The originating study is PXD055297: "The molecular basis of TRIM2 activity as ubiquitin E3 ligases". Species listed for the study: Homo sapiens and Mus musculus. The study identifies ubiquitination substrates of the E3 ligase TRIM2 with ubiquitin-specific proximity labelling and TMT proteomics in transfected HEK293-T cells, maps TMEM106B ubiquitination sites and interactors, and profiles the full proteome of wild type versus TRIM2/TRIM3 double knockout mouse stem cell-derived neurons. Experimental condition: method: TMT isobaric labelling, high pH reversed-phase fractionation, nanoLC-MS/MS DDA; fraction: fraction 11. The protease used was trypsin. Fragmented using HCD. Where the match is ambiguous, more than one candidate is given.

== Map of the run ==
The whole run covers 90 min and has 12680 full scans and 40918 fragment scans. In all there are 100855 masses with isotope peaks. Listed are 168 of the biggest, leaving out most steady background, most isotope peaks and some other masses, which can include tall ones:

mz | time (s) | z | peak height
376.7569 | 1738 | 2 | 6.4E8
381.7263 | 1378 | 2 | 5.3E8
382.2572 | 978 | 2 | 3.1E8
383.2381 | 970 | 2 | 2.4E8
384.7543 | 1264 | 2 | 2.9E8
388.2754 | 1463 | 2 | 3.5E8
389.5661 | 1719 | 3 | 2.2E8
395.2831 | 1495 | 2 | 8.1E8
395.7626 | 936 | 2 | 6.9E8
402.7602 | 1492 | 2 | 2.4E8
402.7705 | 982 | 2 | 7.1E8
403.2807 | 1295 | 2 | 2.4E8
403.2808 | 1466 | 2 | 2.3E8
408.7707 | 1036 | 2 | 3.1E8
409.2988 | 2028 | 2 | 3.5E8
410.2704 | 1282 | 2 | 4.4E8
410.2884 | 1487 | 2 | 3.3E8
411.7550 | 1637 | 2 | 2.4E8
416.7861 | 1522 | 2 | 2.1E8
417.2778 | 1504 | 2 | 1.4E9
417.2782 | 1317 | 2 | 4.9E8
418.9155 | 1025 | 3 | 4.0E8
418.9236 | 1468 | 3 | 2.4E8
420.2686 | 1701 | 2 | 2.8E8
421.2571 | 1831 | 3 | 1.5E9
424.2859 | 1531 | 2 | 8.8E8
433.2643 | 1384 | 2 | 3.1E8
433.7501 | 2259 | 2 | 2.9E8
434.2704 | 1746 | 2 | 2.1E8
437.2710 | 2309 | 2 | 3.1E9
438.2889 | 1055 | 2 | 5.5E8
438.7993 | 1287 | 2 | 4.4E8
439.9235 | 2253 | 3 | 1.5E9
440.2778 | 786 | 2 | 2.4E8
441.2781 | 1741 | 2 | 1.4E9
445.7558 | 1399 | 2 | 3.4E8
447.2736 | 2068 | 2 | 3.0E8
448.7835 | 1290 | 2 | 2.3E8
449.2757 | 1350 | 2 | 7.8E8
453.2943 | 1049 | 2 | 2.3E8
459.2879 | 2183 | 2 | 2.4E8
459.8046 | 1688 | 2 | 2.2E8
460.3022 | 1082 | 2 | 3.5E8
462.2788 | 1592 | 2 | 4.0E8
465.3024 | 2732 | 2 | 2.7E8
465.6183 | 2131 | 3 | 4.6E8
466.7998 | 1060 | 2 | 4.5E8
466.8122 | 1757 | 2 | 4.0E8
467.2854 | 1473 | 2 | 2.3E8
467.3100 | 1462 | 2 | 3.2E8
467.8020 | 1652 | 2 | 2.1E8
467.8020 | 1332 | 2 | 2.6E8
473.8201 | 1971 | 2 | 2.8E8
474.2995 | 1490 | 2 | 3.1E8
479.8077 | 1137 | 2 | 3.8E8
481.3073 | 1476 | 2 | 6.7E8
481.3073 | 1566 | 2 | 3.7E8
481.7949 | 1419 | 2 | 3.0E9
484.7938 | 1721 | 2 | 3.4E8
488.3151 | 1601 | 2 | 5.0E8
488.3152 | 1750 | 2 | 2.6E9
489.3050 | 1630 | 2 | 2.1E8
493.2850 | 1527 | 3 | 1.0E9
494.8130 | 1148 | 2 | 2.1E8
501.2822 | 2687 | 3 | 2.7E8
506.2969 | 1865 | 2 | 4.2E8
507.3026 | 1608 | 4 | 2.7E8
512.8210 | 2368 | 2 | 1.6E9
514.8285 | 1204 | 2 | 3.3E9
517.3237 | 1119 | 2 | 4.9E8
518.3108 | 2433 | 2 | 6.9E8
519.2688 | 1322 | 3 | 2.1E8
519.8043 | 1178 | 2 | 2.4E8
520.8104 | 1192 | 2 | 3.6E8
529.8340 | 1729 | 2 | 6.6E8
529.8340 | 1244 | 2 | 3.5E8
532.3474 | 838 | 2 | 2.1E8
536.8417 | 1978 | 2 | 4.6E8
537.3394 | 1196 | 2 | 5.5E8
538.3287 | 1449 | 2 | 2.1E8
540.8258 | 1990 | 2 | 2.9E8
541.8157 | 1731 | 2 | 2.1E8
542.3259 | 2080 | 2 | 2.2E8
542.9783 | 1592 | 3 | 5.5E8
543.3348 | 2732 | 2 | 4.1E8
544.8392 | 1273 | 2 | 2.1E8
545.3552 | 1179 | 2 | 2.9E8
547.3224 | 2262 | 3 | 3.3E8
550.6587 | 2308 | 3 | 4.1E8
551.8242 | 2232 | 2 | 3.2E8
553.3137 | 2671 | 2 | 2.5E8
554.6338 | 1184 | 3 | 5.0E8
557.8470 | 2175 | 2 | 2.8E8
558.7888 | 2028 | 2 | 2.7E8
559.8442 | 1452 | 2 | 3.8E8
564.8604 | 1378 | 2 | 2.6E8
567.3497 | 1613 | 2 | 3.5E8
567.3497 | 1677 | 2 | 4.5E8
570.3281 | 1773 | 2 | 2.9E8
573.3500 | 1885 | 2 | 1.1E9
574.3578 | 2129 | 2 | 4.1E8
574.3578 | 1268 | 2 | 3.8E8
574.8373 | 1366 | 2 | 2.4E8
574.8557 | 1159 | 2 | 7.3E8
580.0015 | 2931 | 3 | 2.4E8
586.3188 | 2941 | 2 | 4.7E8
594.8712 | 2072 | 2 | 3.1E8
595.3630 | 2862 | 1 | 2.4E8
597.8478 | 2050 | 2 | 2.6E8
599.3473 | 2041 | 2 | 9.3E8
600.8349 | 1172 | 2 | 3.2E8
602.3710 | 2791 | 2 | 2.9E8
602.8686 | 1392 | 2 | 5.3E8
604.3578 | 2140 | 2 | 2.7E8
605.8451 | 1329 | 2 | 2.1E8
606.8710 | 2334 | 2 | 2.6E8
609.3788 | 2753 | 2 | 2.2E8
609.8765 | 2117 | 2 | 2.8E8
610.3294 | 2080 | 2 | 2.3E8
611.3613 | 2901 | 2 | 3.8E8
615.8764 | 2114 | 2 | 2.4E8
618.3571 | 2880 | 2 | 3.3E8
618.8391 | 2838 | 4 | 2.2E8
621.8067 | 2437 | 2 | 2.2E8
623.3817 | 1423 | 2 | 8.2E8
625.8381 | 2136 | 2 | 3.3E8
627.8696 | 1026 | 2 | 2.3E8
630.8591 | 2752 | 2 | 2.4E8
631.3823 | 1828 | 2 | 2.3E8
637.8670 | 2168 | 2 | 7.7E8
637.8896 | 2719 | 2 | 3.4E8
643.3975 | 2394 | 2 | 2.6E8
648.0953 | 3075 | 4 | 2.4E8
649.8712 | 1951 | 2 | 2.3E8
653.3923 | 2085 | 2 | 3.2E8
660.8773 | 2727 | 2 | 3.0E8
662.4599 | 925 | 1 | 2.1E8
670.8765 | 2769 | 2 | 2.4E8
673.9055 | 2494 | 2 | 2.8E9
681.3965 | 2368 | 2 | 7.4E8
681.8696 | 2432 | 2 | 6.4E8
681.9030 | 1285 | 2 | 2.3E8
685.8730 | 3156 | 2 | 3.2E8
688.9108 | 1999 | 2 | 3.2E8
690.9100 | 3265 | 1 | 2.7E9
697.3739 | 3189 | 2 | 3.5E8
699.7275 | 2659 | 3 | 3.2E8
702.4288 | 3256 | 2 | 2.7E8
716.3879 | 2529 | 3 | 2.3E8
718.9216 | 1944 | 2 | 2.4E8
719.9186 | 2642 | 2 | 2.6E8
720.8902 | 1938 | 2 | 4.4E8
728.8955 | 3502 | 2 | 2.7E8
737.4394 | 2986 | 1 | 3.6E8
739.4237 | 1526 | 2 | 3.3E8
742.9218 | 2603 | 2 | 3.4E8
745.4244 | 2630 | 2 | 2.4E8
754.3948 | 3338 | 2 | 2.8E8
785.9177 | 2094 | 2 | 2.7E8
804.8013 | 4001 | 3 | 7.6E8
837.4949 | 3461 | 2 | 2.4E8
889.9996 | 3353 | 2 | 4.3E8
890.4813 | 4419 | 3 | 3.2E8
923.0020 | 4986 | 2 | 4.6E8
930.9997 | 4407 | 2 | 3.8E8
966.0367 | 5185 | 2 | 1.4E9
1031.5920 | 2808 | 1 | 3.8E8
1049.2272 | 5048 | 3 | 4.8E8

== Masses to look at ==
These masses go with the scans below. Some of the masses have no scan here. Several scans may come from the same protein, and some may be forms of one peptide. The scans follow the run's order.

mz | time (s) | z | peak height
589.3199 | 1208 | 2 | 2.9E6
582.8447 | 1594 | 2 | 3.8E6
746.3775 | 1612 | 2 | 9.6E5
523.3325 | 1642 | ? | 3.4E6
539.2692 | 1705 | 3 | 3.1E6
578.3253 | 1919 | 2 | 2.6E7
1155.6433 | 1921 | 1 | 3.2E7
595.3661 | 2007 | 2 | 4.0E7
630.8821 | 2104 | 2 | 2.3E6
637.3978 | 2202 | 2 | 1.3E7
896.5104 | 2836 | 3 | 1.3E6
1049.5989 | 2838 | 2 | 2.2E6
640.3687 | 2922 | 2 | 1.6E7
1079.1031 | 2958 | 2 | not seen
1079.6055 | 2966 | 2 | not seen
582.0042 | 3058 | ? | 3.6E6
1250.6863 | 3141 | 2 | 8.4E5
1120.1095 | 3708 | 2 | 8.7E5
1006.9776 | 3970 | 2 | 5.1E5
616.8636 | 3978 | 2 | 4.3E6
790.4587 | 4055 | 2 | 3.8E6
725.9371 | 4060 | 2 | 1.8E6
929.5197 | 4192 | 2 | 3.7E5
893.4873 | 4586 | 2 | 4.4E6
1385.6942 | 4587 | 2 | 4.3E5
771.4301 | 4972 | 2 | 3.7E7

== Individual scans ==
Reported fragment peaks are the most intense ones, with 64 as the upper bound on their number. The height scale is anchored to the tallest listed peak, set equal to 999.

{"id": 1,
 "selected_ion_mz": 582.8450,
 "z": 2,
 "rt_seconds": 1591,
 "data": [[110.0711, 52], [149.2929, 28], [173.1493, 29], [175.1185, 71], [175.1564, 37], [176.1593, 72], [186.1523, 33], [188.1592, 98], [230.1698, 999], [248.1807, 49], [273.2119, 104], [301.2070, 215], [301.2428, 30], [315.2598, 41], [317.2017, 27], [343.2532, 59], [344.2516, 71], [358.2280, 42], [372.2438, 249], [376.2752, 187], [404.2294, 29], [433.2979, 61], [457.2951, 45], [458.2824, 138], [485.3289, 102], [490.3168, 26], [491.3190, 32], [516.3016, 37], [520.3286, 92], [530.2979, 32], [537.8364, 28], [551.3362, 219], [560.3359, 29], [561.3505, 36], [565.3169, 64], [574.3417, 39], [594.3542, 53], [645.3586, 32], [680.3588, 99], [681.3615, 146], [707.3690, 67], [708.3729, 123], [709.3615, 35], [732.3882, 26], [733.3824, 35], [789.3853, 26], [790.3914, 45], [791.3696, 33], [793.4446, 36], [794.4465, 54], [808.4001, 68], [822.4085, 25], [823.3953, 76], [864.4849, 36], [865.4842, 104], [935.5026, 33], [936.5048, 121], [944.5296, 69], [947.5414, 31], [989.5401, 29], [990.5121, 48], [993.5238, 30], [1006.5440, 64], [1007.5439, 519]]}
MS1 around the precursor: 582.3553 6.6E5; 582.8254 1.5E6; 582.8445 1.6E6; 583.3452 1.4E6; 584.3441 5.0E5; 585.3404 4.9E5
Best match: (+229.16)-AAIC(+57.02)SGK(+229.16) (secure, 99%)
Fragment matches: {"230.1698": "whole tag", "273.2119": "a1", "301.2070": "b1", "344.2516": "a2", "372.2438": "b2", "376.2752": "y1", "433.2979": "y2", "485.3289": "b3", "520.3286": "y3", "645.3586": "b4", "680.3588": "y4", "732.3882": "b5", "793.4446": "y5", "864.4849": "y6"}

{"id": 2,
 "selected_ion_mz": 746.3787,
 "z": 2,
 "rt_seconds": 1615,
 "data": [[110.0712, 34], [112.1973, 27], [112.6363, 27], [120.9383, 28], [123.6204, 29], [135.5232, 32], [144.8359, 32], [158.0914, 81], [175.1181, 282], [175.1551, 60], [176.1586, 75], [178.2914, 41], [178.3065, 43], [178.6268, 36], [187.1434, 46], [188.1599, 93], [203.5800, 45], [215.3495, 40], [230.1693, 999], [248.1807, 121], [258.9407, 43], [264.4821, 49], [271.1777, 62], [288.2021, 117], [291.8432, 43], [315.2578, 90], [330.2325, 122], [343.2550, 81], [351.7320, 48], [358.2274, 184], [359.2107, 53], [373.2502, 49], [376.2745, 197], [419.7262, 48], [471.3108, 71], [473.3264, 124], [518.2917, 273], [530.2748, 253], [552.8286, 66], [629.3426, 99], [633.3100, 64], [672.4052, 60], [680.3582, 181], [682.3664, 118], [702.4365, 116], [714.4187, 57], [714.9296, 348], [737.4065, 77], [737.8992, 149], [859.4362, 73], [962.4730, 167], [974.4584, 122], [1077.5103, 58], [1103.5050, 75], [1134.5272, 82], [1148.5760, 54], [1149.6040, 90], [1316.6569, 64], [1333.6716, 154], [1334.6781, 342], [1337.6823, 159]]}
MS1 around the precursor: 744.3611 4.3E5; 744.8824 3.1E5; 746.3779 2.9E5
Best match: (+229.16)-QGDVTEDETIR (secure, 99%)
Fragment matches: {"158.0914": "y1-NH3", "175.1181": "y1", "230.1693": "whole tag", "271.1777": "y2-NH3", "288.2021": "y2", "330.2325": "a1", "358.2274": "b1", "518.2917": "y4", "530.2748": "b3", "629.3426": "b4", "859.4362": "b6", "962.4730": "y8", "974.4584": "b7", "1077.5103": "y9", "1103.5050": "b8", "1134.5272": "y10"}

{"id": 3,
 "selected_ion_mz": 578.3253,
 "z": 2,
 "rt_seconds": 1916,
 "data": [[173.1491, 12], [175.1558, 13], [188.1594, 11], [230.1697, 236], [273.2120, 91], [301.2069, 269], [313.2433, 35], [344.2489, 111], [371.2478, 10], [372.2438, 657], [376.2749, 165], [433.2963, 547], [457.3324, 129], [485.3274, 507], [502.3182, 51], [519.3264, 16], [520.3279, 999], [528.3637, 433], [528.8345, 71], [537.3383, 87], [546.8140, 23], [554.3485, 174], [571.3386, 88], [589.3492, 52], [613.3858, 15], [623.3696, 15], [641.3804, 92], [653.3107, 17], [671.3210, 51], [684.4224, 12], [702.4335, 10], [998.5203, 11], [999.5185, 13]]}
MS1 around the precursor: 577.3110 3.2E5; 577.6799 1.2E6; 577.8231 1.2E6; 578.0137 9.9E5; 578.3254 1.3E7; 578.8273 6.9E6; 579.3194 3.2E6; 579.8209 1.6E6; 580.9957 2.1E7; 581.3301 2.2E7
Relative to scan 1, this peptide measures about 9.04 Da lighter. Shared peaks include scan 1's b1, b2, b3, y1, y2 and y3. Moved by the same mass: scan 1's y4 to 671.3210.
Best match: (+229.16)-AAIC(+47.98)SGK(+229.16) (probable, 90%)
Fragment matches: {"230.1697": "whole tag", "273.2120": "a1", "301.2069": "b1", "344.2489": "a2", "372.2438": "b2", "376.2749": "y1", "433.2963": "y2", "457.3324": "a3", "485.3274": "b3", "502.3182": "y3-H2O", "520.3279": "y3", "653.3107": "y4-H2O", "671.3210": "y4"}

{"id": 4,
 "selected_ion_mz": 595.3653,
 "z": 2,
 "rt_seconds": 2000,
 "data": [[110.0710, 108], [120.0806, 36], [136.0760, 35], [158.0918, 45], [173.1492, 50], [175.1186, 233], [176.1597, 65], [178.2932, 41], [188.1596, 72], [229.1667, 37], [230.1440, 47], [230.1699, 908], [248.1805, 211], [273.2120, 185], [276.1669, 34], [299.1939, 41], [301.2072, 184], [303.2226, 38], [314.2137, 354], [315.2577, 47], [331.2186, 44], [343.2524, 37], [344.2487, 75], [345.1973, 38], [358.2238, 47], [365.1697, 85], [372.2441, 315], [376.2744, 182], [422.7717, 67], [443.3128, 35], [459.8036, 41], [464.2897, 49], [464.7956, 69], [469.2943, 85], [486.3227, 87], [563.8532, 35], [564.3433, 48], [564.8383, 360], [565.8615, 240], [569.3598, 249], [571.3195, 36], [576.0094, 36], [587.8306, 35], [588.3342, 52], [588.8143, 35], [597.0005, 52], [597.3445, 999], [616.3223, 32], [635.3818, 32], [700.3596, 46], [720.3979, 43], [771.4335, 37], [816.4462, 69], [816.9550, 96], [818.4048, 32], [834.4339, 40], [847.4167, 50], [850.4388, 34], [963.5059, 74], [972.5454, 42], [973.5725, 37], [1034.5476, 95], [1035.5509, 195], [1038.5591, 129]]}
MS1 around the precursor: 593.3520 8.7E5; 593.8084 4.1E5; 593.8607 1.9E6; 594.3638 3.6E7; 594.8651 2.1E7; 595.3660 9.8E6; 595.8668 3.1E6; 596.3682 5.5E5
Best match: unidentified

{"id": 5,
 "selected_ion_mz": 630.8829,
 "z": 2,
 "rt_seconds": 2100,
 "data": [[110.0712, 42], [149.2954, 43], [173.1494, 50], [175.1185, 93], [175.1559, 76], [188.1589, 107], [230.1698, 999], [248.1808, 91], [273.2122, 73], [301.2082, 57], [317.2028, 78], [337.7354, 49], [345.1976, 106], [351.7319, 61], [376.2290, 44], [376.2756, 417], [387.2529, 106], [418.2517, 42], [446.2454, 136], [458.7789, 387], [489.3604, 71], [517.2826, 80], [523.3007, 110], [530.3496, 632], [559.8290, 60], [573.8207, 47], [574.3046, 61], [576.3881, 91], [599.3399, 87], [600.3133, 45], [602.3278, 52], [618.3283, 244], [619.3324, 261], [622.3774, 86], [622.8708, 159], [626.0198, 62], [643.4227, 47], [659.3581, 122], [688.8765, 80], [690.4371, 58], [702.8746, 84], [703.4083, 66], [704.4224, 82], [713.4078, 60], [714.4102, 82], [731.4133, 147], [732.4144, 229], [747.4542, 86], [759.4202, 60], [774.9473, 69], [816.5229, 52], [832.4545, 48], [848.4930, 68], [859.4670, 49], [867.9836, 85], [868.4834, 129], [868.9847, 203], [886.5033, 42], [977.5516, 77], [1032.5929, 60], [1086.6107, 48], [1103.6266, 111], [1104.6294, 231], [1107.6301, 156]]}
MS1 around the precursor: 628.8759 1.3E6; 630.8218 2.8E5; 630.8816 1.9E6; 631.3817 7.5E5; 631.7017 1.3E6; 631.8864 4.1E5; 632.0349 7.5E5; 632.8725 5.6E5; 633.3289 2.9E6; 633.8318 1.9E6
Best match: (+229.16)-SEATIPGK(+229.16) (secure, 98%)
Fragment matches: {"230.1698": "whole tag", "317.2028": "b1", "376.2756": "y1", "418.2517": "a2", "446.2454": "b2", "517.2826": "b3", "530.3496": "y3", "600.3133": "b4-H2O", "618.3283": "b4", "713.4078": "b5-H2O", "731.4133": "b5"}

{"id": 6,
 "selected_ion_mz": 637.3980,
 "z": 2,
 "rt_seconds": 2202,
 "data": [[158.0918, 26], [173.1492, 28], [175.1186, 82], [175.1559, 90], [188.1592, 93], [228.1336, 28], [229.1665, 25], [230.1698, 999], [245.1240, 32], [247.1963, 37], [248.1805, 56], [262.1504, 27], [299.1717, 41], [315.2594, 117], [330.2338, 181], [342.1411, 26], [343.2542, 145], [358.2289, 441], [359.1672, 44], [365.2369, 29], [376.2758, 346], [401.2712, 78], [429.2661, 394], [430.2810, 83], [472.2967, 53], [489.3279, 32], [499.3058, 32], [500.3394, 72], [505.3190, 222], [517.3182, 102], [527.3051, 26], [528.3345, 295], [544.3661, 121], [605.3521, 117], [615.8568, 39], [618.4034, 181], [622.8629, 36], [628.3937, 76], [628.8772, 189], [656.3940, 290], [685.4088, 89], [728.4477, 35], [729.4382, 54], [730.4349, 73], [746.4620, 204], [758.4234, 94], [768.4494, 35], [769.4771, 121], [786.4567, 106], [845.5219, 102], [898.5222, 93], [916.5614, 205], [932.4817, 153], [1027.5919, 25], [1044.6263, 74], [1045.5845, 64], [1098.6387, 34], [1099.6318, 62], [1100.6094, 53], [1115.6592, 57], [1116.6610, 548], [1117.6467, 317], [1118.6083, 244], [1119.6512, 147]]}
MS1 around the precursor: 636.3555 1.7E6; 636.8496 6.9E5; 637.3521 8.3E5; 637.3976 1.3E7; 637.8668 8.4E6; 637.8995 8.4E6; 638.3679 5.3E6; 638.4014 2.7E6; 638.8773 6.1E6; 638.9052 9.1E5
Best match: unassigned
Seems to contain ions of: (+229.16)-LSSPATLNSR, charge 2, m/z 637.87; its peaks: y1 175.1186, y2 262.1504, b3 517.3182, b5 685.4088, b6 786.4567, y9 932.4817, b9 1100.6094

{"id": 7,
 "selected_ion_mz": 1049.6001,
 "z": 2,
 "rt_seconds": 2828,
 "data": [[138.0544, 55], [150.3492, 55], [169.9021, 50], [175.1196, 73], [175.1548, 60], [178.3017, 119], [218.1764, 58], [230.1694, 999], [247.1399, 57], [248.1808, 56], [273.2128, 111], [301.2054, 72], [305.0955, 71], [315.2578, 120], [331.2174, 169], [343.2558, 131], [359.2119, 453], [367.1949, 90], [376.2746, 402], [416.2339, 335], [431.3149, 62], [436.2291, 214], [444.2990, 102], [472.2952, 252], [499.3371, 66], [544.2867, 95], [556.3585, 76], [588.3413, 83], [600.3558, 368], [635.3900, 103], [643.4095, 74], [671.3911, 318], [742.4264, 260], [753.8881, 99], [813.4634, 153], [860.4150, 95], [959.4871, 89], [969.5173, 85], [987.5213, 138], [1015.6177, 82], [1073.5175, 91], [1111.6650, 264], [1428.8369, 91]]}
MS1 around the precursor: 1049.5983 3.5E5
Best match: (+229.16)-EIQAAASSPPATQQLK(+229.16) (secure, 99%)
Fragment matches: {"230.1694": "whole tag", "331.2174": "a1", "359.2119": "b1", "367.1949": "int(PPAT)", "376.2746": "y1", "444.2990": "a2", "472.2952": "b2", "600.3558": "b3", "671.3911": "b4", "742.4264": "b5", "813.4634": "b6", "969.5173": "b8-H2O", "987.5213": "b8", "1111.6650": "y8"}

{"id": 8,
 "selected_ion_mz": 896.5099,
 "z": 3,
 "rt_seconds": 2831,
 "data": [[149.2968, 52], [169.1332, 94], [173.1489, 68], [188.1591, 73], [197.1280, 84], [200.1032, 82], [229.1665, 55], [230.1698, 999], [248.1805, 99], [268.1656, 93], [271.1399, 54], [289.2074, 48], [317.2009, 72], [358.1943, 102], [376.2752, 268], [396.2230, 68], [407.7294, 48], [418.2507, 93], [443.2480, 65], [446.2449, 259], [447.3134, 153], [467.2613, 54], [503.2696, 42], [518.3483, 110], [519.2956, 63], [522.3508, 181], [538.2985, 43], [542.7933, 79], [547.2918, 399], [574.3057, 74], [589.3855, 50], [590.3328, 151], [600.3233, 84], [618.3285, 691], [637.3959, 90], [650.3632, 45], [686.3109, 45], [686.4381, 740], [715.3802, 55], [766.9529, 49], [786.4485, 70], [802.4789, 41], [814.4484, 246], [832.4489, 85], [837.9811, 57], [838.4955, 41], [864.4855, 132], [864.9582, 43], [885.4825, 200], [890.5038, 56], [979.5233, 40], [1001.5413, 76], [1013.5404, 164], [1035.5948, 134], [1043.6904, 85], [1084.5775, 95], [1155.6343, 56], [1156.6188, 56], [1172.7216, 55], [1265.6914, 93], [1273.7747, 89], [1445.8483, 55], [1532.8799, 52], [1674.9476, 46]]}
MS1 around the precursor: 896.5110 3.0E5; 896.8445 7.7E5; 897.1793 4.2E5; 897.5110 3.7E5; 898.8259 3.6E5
Best match: (+229.16)-SETAPVAQAASTATEK(+229.16)PAAAK(+229.16) (secure, 99%)
Fragment matches: {"169.1332": "int(PV-CO)", "197.1280": "int(PV)", "200.1032": "int(AQ)", "230.1698": "whole tag", "268.1656": "int(APV)", "271.1399": "int(AQA)", "289.2074": "a1", "317.2009": "b1", "376.2752": "y1", "396.2230": "int(PVAQ)", "418.2507": "a2", "446.2449": "b2", "447.3134": "y2", "467.2613": "int(PVAQA)", "518.3483": "y3", "519.2956": "a3", "522.3508": "y6(2+)", "538.2985": "int(PVAQAA)", "547.2918": "b3", "589.3855": "y4", "590.3328": "a4", "600.3233": "b4-H2O", "618.3285": "b4", "637.3959": "y8(2+)", "686.4381": "y5", "715.3802": "b5", "766.9529": "y11(2+)", "786.4485": "a6", "802.4789": "y12(2+)", "814.4484": "b6", "837.9811": "y13(2+)", "885.4825": "b7", "890.5038": "precursor-H2O(3+)", "1001.5413": "b16(2+)", "1013.5404": "b8", "1035.5948": "y17(2+)", "1043.6904": "y6", "1084.5775": "b9", "1156.6188": "b20(2+)", "1172.7216": "y7", "1273.7747": "y8", "1445.8483": "y10", "1532.8799": "y11", "1674.9476": "y13"}

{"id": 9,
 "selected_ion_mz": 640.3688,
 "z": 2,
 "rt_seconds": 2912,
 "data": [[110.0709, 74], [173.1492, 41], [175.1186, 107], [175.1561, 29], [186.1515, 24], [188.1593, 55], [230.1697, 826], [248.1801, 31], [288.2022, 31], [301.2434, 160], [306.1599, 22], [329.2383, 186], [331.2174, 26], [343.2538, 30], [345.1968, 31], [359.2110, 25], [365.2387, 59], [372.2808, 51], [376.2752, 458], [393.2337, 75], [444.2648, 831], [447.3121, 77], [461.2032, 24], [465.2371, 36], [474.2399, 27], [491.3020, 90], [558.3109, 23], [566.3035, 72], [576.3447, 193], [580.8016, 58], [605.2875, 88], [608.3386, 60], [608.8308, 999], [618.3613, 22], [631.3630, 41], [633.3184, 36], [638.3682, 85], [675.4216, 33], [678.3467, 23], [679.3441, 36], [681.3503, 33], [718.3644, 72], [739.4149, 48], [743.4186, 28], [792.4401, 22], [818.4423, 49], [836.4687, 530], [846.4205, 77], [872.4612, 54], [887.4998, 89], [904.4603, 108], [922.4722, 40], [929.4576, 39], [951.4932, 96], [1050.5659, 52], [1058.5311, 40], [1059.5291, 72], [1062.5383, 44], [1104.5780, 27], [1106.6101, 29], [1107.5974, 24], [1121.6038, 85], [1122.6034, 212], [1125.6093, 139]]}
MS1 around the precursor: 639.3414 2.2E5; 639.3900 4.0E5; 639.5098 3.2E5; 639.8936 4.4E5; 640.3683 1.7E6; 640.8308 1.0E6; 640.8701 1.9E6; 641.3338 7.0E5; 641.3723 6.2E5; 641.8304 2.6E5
Best match: (+229.16)-VDPTFDK(+229.16) (secure, 99%)
Fragment matches: {"230.1697": "whole tag", "301.2434": "a1", "329.2383": "b1", "376.2752": "y1", "444.2648": "b2", "461.2032": "int(DPTF)", "491.3020": "y2", "631.3630": "precursor-H2O(2+)", "638.3682": "y3", "739.4149": "y4", "836.4687": "y5", "904.4603": "b6", "951.4932": "y6"}

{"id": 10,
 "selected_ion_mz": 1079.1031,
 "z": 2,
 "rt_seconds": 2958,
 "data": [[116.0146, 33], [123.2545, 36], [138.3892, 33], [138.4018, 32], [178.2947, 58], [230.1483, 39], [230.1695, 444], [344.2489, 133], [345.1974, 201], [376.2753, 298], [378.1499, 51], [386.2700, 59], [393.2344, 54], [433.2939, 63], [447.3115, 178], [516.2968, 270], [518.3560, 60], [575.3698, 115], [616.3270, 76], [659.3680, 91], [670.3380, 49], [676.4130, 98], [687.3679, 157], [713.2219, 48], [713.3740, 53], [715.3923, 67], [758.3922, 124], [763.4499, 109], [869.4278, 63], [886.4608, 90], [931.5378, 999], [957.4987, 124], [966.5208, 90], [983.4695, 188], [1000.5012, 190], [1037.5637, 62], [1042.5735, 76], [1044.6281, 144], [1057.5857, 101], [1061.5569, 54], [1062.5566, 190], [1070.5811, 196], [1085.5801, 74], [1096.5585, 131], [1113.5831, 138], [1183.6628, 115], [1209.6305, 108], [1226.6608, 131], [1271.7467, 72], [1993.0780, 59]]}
Best match: (+229.16)-DGR(+0.98)GAAQNIIPASTGAAK(+229.16) (favoured, 65%); or (+229.16)-DGRGAAQ(+0.98)NIIPASTGAAK(+229.16) (outside chance, 10%)
Fragment matches under the best match: {"230.1695": "whole tag", "345.1974": "b1", "376.2753": "y1", "447.3115": "y2", "518.3560": "y3", "575.3698": "y4", "616.3270": "b4", "659.3680": "a5", "670.3380": "b5-NH3", "676.4130": "y5", "687.3679": "b5", "758.3922": "b6", "763.4499": "y6", "869.4278": "b7-NH3", "886.4608": "b7", "931.5378": "y8", "983.4695": "b8-NH3", "1000.5012": "b8", "1044.6281": "y9", "1070.5811": "precursor-NH3(2+)", "1096.5585": "b9-NH3", "1113.5831": "b9", "1209.6305": "b10-NH3", "1226.6608": "b10", "1271.7467": "y11"}

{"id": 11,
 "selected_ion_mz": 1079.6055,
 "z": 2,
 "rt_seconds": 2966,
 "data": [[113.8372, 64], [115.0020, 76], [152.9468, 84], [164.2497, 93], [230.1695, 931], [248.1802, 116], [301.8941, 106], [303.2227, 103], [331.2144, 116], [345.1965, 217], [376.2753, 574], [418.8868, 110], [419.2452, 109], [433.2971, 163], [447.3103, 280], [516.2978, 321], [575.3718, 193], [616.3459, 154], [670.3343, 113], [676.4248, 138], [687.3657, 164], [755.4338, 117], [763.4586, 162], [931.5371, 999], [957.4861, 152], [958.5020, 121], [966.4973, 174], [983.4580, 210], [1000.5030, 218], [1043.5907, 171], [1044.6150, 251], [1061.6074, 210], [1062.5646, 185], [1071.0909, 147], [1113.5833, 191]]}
Best match: (+229.16)-DGRGAAQN(+0.98)IIPASTGAAK(+229.16) via the M+1 peak (favoured, 75%); or (+229.16)-DGRGAAQ(+0.98)NIIPASTGAAK(+229.16) via the M+1 peak (outside chance, 10%)
Fragment matches under the best match: {"230.1695": "whole tag", "345.1965": "b1", "376.2753": "y1", "447.3103": "y2", "575.3718": "y4", "676.4248": "y5", "763.4586": "y6", "931.5371": "y8", "983.4580": "b8-NH3", "1000.5030": "b8", "1044.6150": "y9", "1113.5833": "b9"}

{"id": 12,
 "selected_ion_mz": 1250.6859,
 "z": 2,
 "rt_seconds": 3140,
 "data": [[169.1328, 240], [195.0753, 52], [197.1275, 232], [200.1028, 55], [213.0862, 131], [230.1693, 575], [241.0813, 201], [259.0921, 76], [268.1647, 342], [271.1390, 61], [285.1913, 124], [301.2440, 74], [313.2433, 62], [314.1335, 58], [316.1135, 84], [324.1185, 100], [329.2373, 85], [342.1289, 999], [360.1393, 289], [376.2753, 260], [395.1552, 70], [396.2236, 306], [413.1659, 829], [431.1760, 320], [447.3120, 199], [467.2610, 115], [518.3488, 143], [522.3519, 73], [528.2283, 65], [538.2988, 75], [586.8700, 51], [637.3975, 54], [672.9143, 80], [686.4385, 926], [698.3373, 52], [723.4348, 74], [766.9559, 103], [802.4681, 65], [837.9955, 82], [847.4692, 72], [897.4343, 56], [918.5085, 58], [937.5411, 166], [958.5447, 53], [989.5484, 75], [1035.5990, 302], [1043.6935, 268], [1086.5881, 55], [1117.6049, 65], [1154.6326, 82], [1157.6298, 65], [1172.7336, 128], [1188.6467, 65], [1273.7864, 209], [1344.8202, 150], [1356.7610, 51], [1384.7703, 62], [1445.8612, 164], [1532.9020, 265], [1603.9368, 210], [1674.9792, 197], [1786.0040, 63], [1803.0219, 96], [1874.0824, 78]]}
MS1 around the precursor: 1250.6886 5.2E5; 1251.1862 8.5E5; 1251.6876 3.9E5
Against scan 8, the neutral mass is about 187.15 Da lighter. Recurring here: that scan's y8, y10, y11, y11(2+), y12(2+), y13, y13(2+) and y17(2+). Moved by the same mass: that scan's b2 to 259.0921, b3 to 360.1393, b4 to 431.1760, b5 to 528.2283, b7 to 698.3373.
Best match: (+42.01)-SETAPVAQAASTATEK(+229.16)PAAAK(+229.16) (secure, 99%)
Fragment matches: {"169.1328": "int(PV-CO)", "197.1275": "int(PV)", "200.1028": "int(AQ)", "230.1693": "whole tag", "241.0813": "b2-H2O", "259.0921": "b2", "268.1647": "int(APV)", "271.1390": "int(AQA)", "342.1289": "b3-H2O", "360.1393": "b3", "376.2753": "y1", "396.2236": "int(PVAQ)", "413.1659": "b4-H2O", "431.1760": "b4", "447.3120": "y2", "467.2610": "int(PVAQA)", "518.3488": "y3", "528.2283": "b5", "538.2988": "int(PVAQAA)", "686.4385": "y5", "698.3373": "b7", "723.4348": "y10(2+)", "766.9559": "y11(2+)", "802.4681": "y12(2+)", "837.9955": "y13(2+)", "897.4343": "b9", "937.5411": "y15(2+)", "1035.5990": "y17(2+)", "1043.6935": "y6", "1172.7336": "y7", "1273.7864": "y8", "1344.8202": "y9", "1445.8612": "y10", "1532.9020": "y11", "1603.9368": "y12", "1674.9792": "y13", "1786.0040": "y14-NH3", "1803.0219": "y14", "1874.0824": "y15"}

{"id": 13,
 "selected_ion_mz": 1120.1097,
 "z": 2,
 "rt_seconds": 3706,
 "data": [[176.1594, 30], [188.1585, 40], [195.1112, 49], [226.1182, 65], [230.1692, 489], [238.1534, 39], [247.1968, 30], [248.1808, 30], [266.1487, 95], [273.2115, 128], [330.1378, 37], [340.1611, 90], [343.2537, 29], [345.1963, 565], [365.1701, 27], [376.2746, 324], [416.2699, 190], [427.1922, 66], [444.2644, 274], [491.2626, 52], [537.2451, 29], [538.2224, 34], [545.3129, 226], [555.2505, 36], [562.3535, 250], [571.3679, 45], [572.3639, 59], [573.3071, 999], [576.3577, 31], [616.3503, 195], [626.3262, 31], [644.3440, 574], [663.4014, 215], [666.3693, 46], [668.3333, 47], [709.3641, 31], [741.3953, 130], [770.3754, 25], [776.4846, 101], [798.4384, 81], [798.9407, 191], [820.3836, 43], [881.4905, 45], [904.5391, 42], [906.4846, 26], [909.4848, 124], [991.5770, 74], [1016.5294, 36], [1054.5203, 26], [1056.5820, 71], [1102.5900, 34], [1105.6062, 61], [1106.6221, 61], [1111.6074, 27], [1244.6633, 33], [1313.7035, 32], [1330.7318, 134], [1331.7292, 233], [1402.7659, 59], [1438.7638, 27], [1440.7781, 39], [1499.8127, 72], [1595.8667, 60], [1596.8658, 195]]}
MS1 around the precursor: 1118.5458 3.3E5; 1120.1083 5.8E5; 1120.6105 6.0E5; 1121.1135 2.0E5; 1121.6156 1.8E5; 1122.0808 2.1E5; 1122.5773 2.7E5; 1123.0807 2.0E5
Best match: (+229.16)-DVEAPPAPQNSQLTWK(+229.16) (secure, 99%)
Fragment matches: {"195.1112": "int(PP)", "226.1182": "int(PQ)", "230.1692": "whole tag", "266.1487": "int(APP)", "330.1378": "int(QNS)", "340.1611": "int(PQN)", "345.1963": "b1", "376.2746": "y1", "416.2699": "a2", "427.1922": "int(PQNS)", "444.2644": "b2", "491.2626": "int(PPAPQ)", "545.3129": "a3", "555.2505": "int(PQNSQ)", "562.3535": "y2", "573.3071": "b3", "616.3503": "a4", "644.3440": "b4", "663.4014": "y3", "668.3333": "int(PQNSQL)", "741.3953": "b5", "776.4846": "y4", "798.4384": "y12(2+)", "881.4905": "a7", "904.5391": "y5", "909.4848": "b7", "991.5770": "y6", "1313.7035": "y9-NH3", "1330.7318": "y9", "1595.8667": "y12"}

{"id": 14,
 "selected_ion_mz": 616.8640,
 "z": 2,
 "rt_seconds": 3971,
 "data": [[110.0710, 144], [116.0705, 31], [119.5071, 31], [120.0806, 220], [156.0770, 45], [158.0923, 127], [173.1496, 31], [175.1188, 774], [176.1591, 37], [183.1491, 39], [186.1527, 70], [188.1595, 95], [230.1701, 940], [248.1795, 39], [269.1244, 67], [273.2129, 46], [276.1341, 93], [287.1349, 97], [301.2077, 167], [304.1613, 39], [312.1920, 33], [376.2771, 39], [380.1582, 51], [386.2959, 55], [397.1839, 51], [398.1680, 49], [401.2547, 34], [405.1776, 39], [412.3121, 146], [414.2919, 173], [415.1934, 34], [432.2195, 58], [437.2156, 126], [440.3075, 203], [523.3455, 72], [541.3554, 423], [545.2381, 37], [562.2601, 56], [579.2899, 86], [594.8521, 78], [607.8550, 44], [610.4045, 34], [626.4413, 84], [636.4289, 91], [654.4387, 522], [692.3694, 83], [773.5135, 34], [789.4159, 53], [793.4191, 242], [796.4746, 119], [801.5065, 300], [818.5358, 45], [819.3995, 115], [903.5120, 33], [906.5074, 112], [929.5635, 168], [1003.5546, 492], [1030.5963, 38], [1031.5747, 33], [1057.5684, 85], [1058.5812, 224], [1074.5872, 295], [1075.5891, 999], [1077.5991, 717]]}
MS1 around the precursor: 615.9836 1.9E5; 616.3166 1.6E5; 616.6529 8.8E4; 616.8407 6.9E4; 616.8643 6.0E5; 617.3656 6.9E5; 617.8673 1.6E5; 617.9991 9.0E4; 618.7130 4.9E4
Best match: (+229.16)-PITIFQER (secure, 99%)
Fragment matches: {"120.0806": "imm F", "158.0923": "y1-NH3", "175.1188": "y1", "230.1701": "whole tag", "287.1349": "y2-NH3", "304.1613": "y2", "405.1776": "int(FQE)", "412.3121": "a2", "415.1934": "y3-NH3", "432.2195": "y3", "440.3075": "b2", "523.3455": "b3-H2O", "541.3554": "b3", "562.2601": "y4-NH3", "579.2899": "y4", "607.8550": "precursor-H2O(2+)", "626.4413": "a4", "636.4289": "b4-H2O", "654.4387": "b4", "692.3694": "y5", "773.5135": "a5", "793.4191": "y6", "801.5065": "b5", "906.5074": "y7", "929.5635": "b6"}

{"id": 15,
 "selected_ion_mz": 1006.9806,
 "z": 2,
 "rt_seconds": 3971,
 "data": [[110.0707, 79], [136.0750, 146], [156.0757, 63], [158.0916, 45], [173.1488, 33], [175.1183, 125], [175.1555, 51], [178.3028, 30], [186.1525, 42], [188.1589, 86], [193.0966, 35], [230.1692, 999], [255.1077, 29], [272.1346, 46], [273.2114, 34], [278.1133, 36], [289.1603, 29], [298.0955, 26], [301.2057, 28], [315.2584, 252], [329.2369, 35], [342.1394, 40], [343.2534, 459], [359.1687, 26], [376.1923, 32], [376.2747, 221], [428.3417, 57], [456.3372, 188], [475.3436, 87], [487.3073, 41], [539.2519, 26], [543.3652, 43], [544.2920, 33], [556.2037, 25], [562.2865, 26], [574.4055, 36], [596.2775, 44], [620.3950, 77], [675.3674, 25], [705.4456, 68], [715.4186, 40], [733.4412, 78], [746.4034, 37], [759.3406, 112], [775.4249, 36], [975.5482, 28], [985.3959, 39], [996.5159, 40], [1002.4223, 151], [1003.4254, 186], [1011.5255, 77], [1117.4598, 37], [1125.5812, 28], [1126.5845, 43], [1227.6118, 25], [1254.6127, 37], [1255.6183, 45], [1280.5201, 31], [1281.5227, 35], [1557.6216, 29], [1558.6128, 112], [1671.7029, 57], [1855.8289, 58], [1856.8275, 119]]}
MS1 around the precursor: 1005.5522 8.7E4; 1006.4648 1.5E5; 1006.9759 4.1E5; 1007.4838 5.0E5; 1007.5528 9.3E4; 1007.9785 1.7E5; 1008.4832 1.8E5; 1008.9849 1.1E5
Best match: (+229.16)-LISW(+3.99)YDNEYGYSNR (probable, 90%)
Fragment matches: {"136.0750": "imm Y", "158.0916": "y1-NH3", "175.1183": "y1", "230.1692": "whole tag", "272.1346": "y2-NH3", "278.1133": "int(SW(+3.99))", "289.1603": "y2", "315.2584": "a1", "343.2534": "b1", "359.1687": "y3-NH3", "376.1923": "y3", "428.3417": "a2", "456.3372": "b2", "539.2519": "y4", "543.3652": "b3", "556.2037": "int(SW(+3.99)YD)", "596.2775": "y5", "705.4456": "a4", "733.4412": "b4", "759.3406": "y6", "985.3959": "y8-NH3", "1002.4223": "y8", "1003.4254": "y8 isotope", "1011.5255": "b6", "1117.4598": "y9", "1125.5812": "b7", "1254.6127": "b8", "1255.6183": "b8 isotope", "1280.5201": "y10", "1281.5227": "y10 isotope", "1557.6216": "y12"}

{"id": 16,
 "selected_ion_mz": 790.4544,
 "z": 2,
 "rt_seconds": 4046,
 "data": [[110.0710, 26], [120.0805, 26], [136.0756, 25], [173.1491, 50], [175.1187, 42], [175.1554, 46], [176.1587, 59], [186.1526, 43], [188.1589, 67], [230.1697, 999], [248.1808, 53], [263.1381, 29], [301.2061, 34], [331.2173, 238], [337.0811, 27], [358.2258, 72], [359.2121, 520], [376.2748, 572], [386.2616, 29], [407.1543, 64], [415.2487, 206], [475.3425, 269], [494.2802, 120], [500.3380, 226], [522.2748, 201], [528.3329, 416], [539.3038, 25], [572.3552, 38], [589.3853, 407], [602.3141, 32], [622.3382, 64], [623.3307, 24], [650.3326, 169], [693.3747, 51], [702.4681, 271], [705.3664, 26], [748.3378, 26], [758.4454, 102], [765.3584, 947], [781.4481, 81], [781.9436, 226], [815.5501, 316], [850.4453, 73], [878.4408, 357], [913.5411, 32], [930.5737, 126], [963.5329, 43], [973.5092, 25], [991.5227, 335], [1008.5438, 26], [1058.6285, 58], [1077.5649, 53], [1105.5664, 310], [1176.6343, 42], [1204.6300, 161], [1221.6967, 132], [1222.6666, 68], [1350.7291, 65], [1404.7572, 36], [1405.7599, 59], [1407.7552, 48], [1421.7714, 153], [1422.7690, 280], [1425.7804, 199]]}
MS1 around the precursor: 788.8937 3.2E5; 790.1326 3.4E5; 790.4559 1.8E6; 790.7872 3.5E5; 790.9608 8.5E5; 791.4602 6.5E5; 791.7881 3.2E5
Best match: (+229.16)-EYQDLLNVK(+229.16) (probable, 90%)
Fragment matches: {"136.0756": "imm Y", "230.1697": "whole tag", "331.2173": "a1", "359.2121": "b1", "376.2748": "y1", "407.1543": "int(YQD)", "475.3425": "y2", "494.2802": "a2", "522.2748": "b2", "572.3552": "y3-NH3", "589.3853": "y3", "622.3382": "a3", "650.3326": "b3", "702.4681": "y4", "748.3378": "b4-NH3", "765.3584": "b4", "781.4481": "precursor-H2O(2+)", "781.9436": "precursor-NH3(2+)", "815.5501": "y5", "850.4453": "a5", "878.4408": "b5", "913.5411": "y6-NH3", "930.5737": "y6", "963.5329": "a6", "973.5092": "b6-H2O", "991.5227": "b6", "1058.6285": "y7", "1105.5664": "b7", "1176.6343": "a8", "1204.6300": "b8", "1221.6967": "y8"}

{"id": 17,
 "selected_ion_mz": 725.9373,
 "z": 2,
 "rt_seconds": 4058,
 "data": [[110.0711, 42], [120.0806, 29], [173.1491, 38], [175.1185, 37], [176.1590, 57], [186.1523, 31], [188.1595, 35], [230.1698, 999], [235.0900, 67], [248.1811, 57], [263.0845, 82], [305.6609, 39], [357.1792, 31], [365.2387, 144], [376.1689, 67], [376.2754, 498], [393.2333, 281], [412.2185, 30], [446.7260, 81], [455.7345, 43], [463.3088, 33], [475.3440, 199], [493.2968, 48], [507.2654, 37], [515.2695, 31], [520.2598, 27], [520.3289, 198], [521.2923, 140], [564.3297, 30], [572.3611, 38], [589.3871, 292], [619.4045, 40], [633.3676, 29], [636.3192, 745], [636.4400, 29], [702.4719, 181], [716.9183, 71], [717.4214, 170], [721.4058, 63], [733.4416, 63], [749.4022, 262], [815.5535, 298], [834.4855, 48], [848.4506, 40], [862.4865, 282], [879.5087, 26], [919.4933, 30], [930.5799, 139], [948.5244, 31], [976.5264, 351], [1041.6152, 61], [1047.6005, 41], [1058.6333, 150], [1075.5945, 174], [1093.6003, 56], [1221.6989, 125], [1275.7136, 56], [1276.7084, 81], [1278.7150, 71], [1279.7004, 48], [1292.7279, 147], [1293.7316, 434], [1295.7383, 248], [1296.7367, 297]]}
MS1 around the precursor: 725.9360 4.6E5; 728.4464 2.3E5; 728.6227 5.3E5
Relative to scan 16, this peptide measures about 129.03 Da lighter. The peaks in common include that scan's y1, y2, y3, y4, y5, y6 and y7. Moved by the same mass: scan 16's b2 to 393.2333 (b1 here), b3 to 521.2923 (b2 here), b4 to 636.3192 (b3 here), b5 to 749.4022 (b4 here), b6 to 862.4865 (b5 here).
Best match: (+229.16)-YQDLLNVK(+229.16) (secure, 99%)
Fragment matches: {"230.1698": "whole tag", "357.1792": "int(QDL)", "365.2387": "a1", "376.2754": "y1", "393.2333": "b1", "475.3440": "y2", "493.2968": "a2", "521.2923": "b2", "572.3611": "y3-NH3", "589.3871": "y3", "636.3192": "b3", "702.4719": "y4", "717.4214": "precursor-NH3(2+)", "721.4058": "a4", "749.4022": "b4", "815.5535": "y5", "834.4855": "a5", "862.4865": "b5", "930.5799": "y6", "976.5264": "b6", "1041.6152": "y7-NH3", "1047.6005": "a7", "1058.6333": "y7", "1075.5945": "b7"}

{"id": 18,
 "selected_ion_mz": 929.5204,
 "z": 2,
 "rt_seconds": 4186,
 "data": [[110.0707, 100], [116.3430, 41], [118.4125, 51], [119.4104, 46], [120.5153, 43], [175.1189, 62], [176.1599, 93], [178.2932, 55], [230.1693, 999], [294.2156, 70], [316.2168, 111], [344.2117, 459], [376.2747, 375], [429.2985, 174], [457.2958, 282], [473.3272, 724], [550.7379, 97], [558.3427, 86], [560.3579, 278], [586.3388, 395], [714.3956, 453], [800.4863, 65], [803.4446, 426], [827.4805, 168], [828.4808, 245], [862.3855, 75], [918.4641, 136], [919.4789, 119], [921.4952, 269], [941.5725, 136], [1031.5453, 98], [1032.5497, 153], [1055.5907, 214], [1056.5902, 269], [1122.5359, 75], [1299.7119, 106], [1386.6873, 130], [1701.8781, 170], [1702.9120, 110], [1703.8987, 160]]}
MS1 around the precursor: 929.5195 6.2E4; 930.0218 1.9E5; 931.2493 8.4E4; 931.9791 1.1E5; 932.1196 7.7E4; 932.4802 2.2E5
Best match: (+229.16)-NLEQILN(+0.98)GGESPK(+229.16) (secure, 99%)
Fragment matches: {"230.1693": "whole tag", "316.2168": "a1", "344.2117": "b1", "376.2747": "y1", "429.2985": "a2", "457.2958": "b2", "473.3272": "y2", "558.3427": "a3", "560.3579": "y3", "586.3388": "b3", "714.3956": "b4", "803.4446": "y6", "827.4805": "b5", "918.4641": "y7", "1031.5453": "y8", "1055.5907": "b7", "1056.5902": "b7 isotope"}

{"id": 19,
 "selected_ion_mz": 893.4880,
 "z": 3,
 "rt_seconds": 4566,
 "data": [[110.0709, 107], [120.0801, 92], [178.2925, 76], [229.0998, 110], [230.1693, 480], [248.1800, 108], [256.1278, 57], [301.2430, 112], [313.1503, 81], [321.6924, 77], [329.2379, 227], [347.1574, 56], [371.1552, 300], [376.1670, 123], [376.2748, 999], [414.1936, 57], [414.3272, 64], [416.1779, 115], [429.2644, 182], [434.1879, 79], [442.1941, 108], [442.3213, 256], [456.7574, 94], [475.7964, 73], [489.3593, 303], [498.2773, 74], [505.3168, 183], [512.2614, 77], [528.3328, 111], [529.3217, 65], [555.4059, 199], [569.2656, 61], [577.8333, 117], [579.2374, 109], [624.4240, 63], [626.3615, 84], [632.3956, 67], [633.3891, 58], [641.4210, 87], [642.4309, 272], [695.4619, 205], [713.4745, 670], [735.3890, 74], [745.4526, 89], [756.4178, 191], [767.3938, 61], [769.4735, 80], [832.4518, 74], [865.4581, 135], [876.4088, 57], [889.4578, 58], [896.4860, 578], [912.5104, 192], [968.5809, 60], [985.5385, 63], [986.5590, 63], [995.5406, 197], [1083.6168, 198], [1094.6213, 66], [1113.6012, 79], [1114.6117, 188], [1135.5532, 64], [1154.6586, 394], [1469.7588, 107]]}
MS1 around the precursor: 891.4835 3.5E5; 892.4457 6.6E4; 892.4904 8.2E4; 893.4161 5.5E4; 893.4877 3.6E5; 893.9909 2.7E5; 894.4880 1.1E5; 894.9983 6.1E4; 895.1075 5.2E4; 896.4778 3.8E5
Best match: (+229.16)-VIISAPSADAPMFVM(+15.99)GVNQEK(+229.16) (favoured, 65%); or (+229.16)-VIISAPSADAPM(+15.99)FVMGVNQEK(+229.16) (outside chance, 25%)
Fragment matches under the best match: {"120.0801": "imm F", "229.0998": "int(PM)", "230.1693": "whole tag", "256.1278": "int(SAP)", "301.2430": "a1", "329.2379": "b1", "371.1552": "int(PSAD)", "376.1670": "int(PMF)", "376.2748": "y1", "414.3272": "a2", "442.1941": "int(PSADA)", "442.3213": "b2", "505.3168": "y2", "555.4059": "b3", "624.4240": "b4-H2O", "642.4309": "b4", "695.4619": "b5-H2O", "713.4745": "b5", "1083.6168": "b9", "1154.6586": "b10"}

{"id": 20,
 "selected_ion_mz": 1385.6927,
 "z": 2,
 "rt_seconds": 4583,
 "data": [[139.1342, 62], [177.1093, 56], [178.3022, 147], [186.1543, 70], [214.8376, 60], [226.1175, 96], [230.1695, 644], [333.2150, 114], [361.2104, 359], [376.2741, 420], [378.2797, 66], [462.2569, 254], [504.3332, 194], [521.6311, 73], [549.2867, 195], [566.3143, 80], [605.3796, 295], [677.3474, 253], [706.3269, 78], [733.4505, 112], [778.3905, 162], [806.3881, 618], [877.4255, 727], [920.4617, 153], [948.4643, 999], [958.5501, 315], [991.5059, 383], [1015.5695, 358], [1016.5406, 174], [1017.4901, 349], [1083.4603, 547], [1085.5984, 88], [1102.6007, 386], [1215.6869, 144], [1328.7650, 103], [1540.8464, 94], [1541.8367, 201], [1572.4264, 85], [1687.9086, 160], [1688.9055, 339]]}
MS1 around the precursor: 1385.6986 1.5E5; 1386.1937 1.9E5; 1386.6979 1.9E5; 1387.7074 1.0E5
Best match: no confident match

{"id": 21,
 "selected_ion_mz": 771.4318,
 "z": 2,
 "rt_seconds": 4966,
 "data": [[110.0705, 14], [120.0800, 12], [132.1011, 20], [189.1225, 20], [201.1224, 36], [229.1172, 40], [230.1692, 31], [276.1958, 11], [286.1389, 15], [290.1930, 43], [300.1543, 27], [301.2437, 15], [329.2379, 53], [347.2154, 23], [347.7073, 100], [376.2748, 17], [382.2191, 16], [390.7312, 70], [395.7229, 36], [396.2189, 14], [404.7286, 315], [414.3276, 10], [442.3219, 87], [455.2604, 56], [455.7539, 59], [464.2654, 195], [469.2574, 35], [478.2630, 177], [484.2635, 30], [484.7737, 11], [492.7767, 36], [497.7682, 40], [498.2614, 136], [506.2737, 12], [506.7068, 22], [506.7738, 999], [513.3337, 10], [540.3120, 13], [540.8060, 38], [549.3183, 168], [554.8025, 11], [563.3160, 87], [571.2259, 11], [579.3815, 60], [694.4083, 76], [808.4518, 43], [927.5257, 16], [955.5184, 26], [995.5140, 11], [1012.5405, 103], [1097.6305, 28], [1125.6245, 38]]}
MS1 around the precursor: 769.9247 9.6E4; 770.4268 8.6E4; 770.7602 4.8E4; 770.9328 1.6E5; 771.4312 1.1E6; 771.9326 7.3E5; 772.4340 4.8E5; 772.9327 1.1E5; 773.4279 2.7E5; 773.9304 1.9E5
Best match: (+229.16)-VIHDNFGIVEGL (secure, 99%)
Fragment matches: {"110.0705": "imm H", "120.0800": "imm F", "132.1011": "y1", "189.1225": "y2", "201.1224": "int(VE-CO)", "229.1172": "int(VE)", "230.1692": "whole tag", "286.1389": "int(VEG)", "300.1543": "y3-H2O", "301.2437": "a1", "329.2379": "b1", "414.3276": "a2", "442.3219": "b2", "469.2574": "b6-H2O(2+)", "478.2630": "b6(2+)", "497.7682": "b7-H2O(2+)", "498.2614": "b7-NH3(2+)", "506.7738": "b7(2+)", "554.8025": "b8-NH3(2+)", "563.3160": "b8(2+)", "579.3815": "b3", "694.4083": "b4", "808.4518": "b5", "927.5257": "a6", "955.5184": "b6", "995.5140": "b7-NH3", "1012.5405": "b7", "1097.6305": "a8", "1125.6245": "b8"}

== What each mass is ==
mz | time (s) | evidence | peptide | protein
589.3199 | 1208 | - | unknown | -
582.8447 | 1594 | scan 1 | (+229.16)-AAIC(+57.02)SGK(+229.16) | Gapdh
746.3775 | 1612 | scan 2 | (+229.16)-QGDVTEDETIR | Vps36
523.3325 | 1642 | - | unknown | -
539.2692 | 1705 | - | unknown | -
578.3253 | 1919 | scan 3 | (+229.16)-AAIC(+47.98)SGK(+229.16) | Gapdh
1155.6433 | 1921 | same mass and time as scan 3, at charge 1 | (+229.16)-AAIC(+47.98)SGK(+229.16) | Gapdh
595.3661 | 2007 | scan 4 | unknown | -
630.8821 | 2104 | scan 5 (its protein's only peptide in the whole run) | (+229.16)-SEATIPGK(+229.16) | D8Ertd738e (rests on one peptide)
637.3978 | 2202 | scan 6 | unknown | -
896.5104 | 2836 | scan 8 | (+229.16)-SETAPVAQAASTATEK(+229.16)PAAAK(+229.16) | H1-1
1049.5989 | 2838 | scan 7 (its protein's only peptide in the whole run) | (+229.16)-EIQAAASSPPATQQLK(+229.16) | Utp25 (rests on one peptide)
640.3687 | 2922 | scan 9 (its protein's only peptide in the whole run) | (+229.16)-VDPTFDK(+229.16) | Timm44 (rests on one peptide)
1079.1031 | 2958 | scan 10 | (+229.16)-DGR(+0.98)GAAQNIIPASTGAAK(+229.16) (uncertain) | Gapdh, if the peptide is right
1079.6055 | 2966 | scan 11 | (+229.16)-DGRGAAQN(+0.98)IIPASTGAAK(+229.16) via the M+1 peak (uncertain) | Gapdh
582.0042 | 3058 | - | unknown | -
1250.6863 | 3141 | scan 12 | (+42.01)-SETAPVAQAASTATEK(+229.16)PAAAK(+229.16) | H1-1
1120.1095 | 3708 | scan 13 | (+229.16)-DVEAPPAPQNSQLTWK(+229.16) | Strn3
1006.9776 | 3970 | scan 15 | (+229.16)-LISW(+3.99)YDNEYGYSNR | Gapdh
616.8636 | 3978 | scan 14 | (+229.16)-PITIFQER | Gapdh
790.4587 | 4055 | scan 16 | (+229.16)-EYQDLLNVK(+229.16) | Vim (or a close relative)
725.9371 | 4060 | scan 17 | (+229.16)-YQDLLNVK(+229.16) | Vim (or a close relative)
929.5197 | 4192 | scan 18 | (+229.16)-NLEQILN(+0.98)GGESPK(+229.16) | Strn3
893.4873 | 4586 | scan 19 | (+229.16)-VIISAPSADAPMFVM(+15.99)GVNQEK(+229.16) (site uncertain) | a variant or close relative of Gapdh
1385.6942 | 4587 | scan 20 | unknown | -
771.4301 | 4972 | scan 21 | (+229.16)-VIHDNFGIVEGL | Gapdh

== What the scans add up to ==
- Scans 1, 3, 11, 14, 15, 19 and 21: 6 peptides of Glyceraldehyde-3-phosphate dehydrogenase (Gapdh, P16858) or of its close relatives. Scan 10 may belong here too.
- Scans 13 and 18: 2 peptides of Striatin-3 (Strn3, Q9ERG2). These scans cover residues 158-173 and 219-231 of its 796 residues.
- Scans 16 and 17: 2 peptides of Vimentin (Vim, P20152). These scans cover residues 382-390 of its 466 residues. Each could also come from a close relative.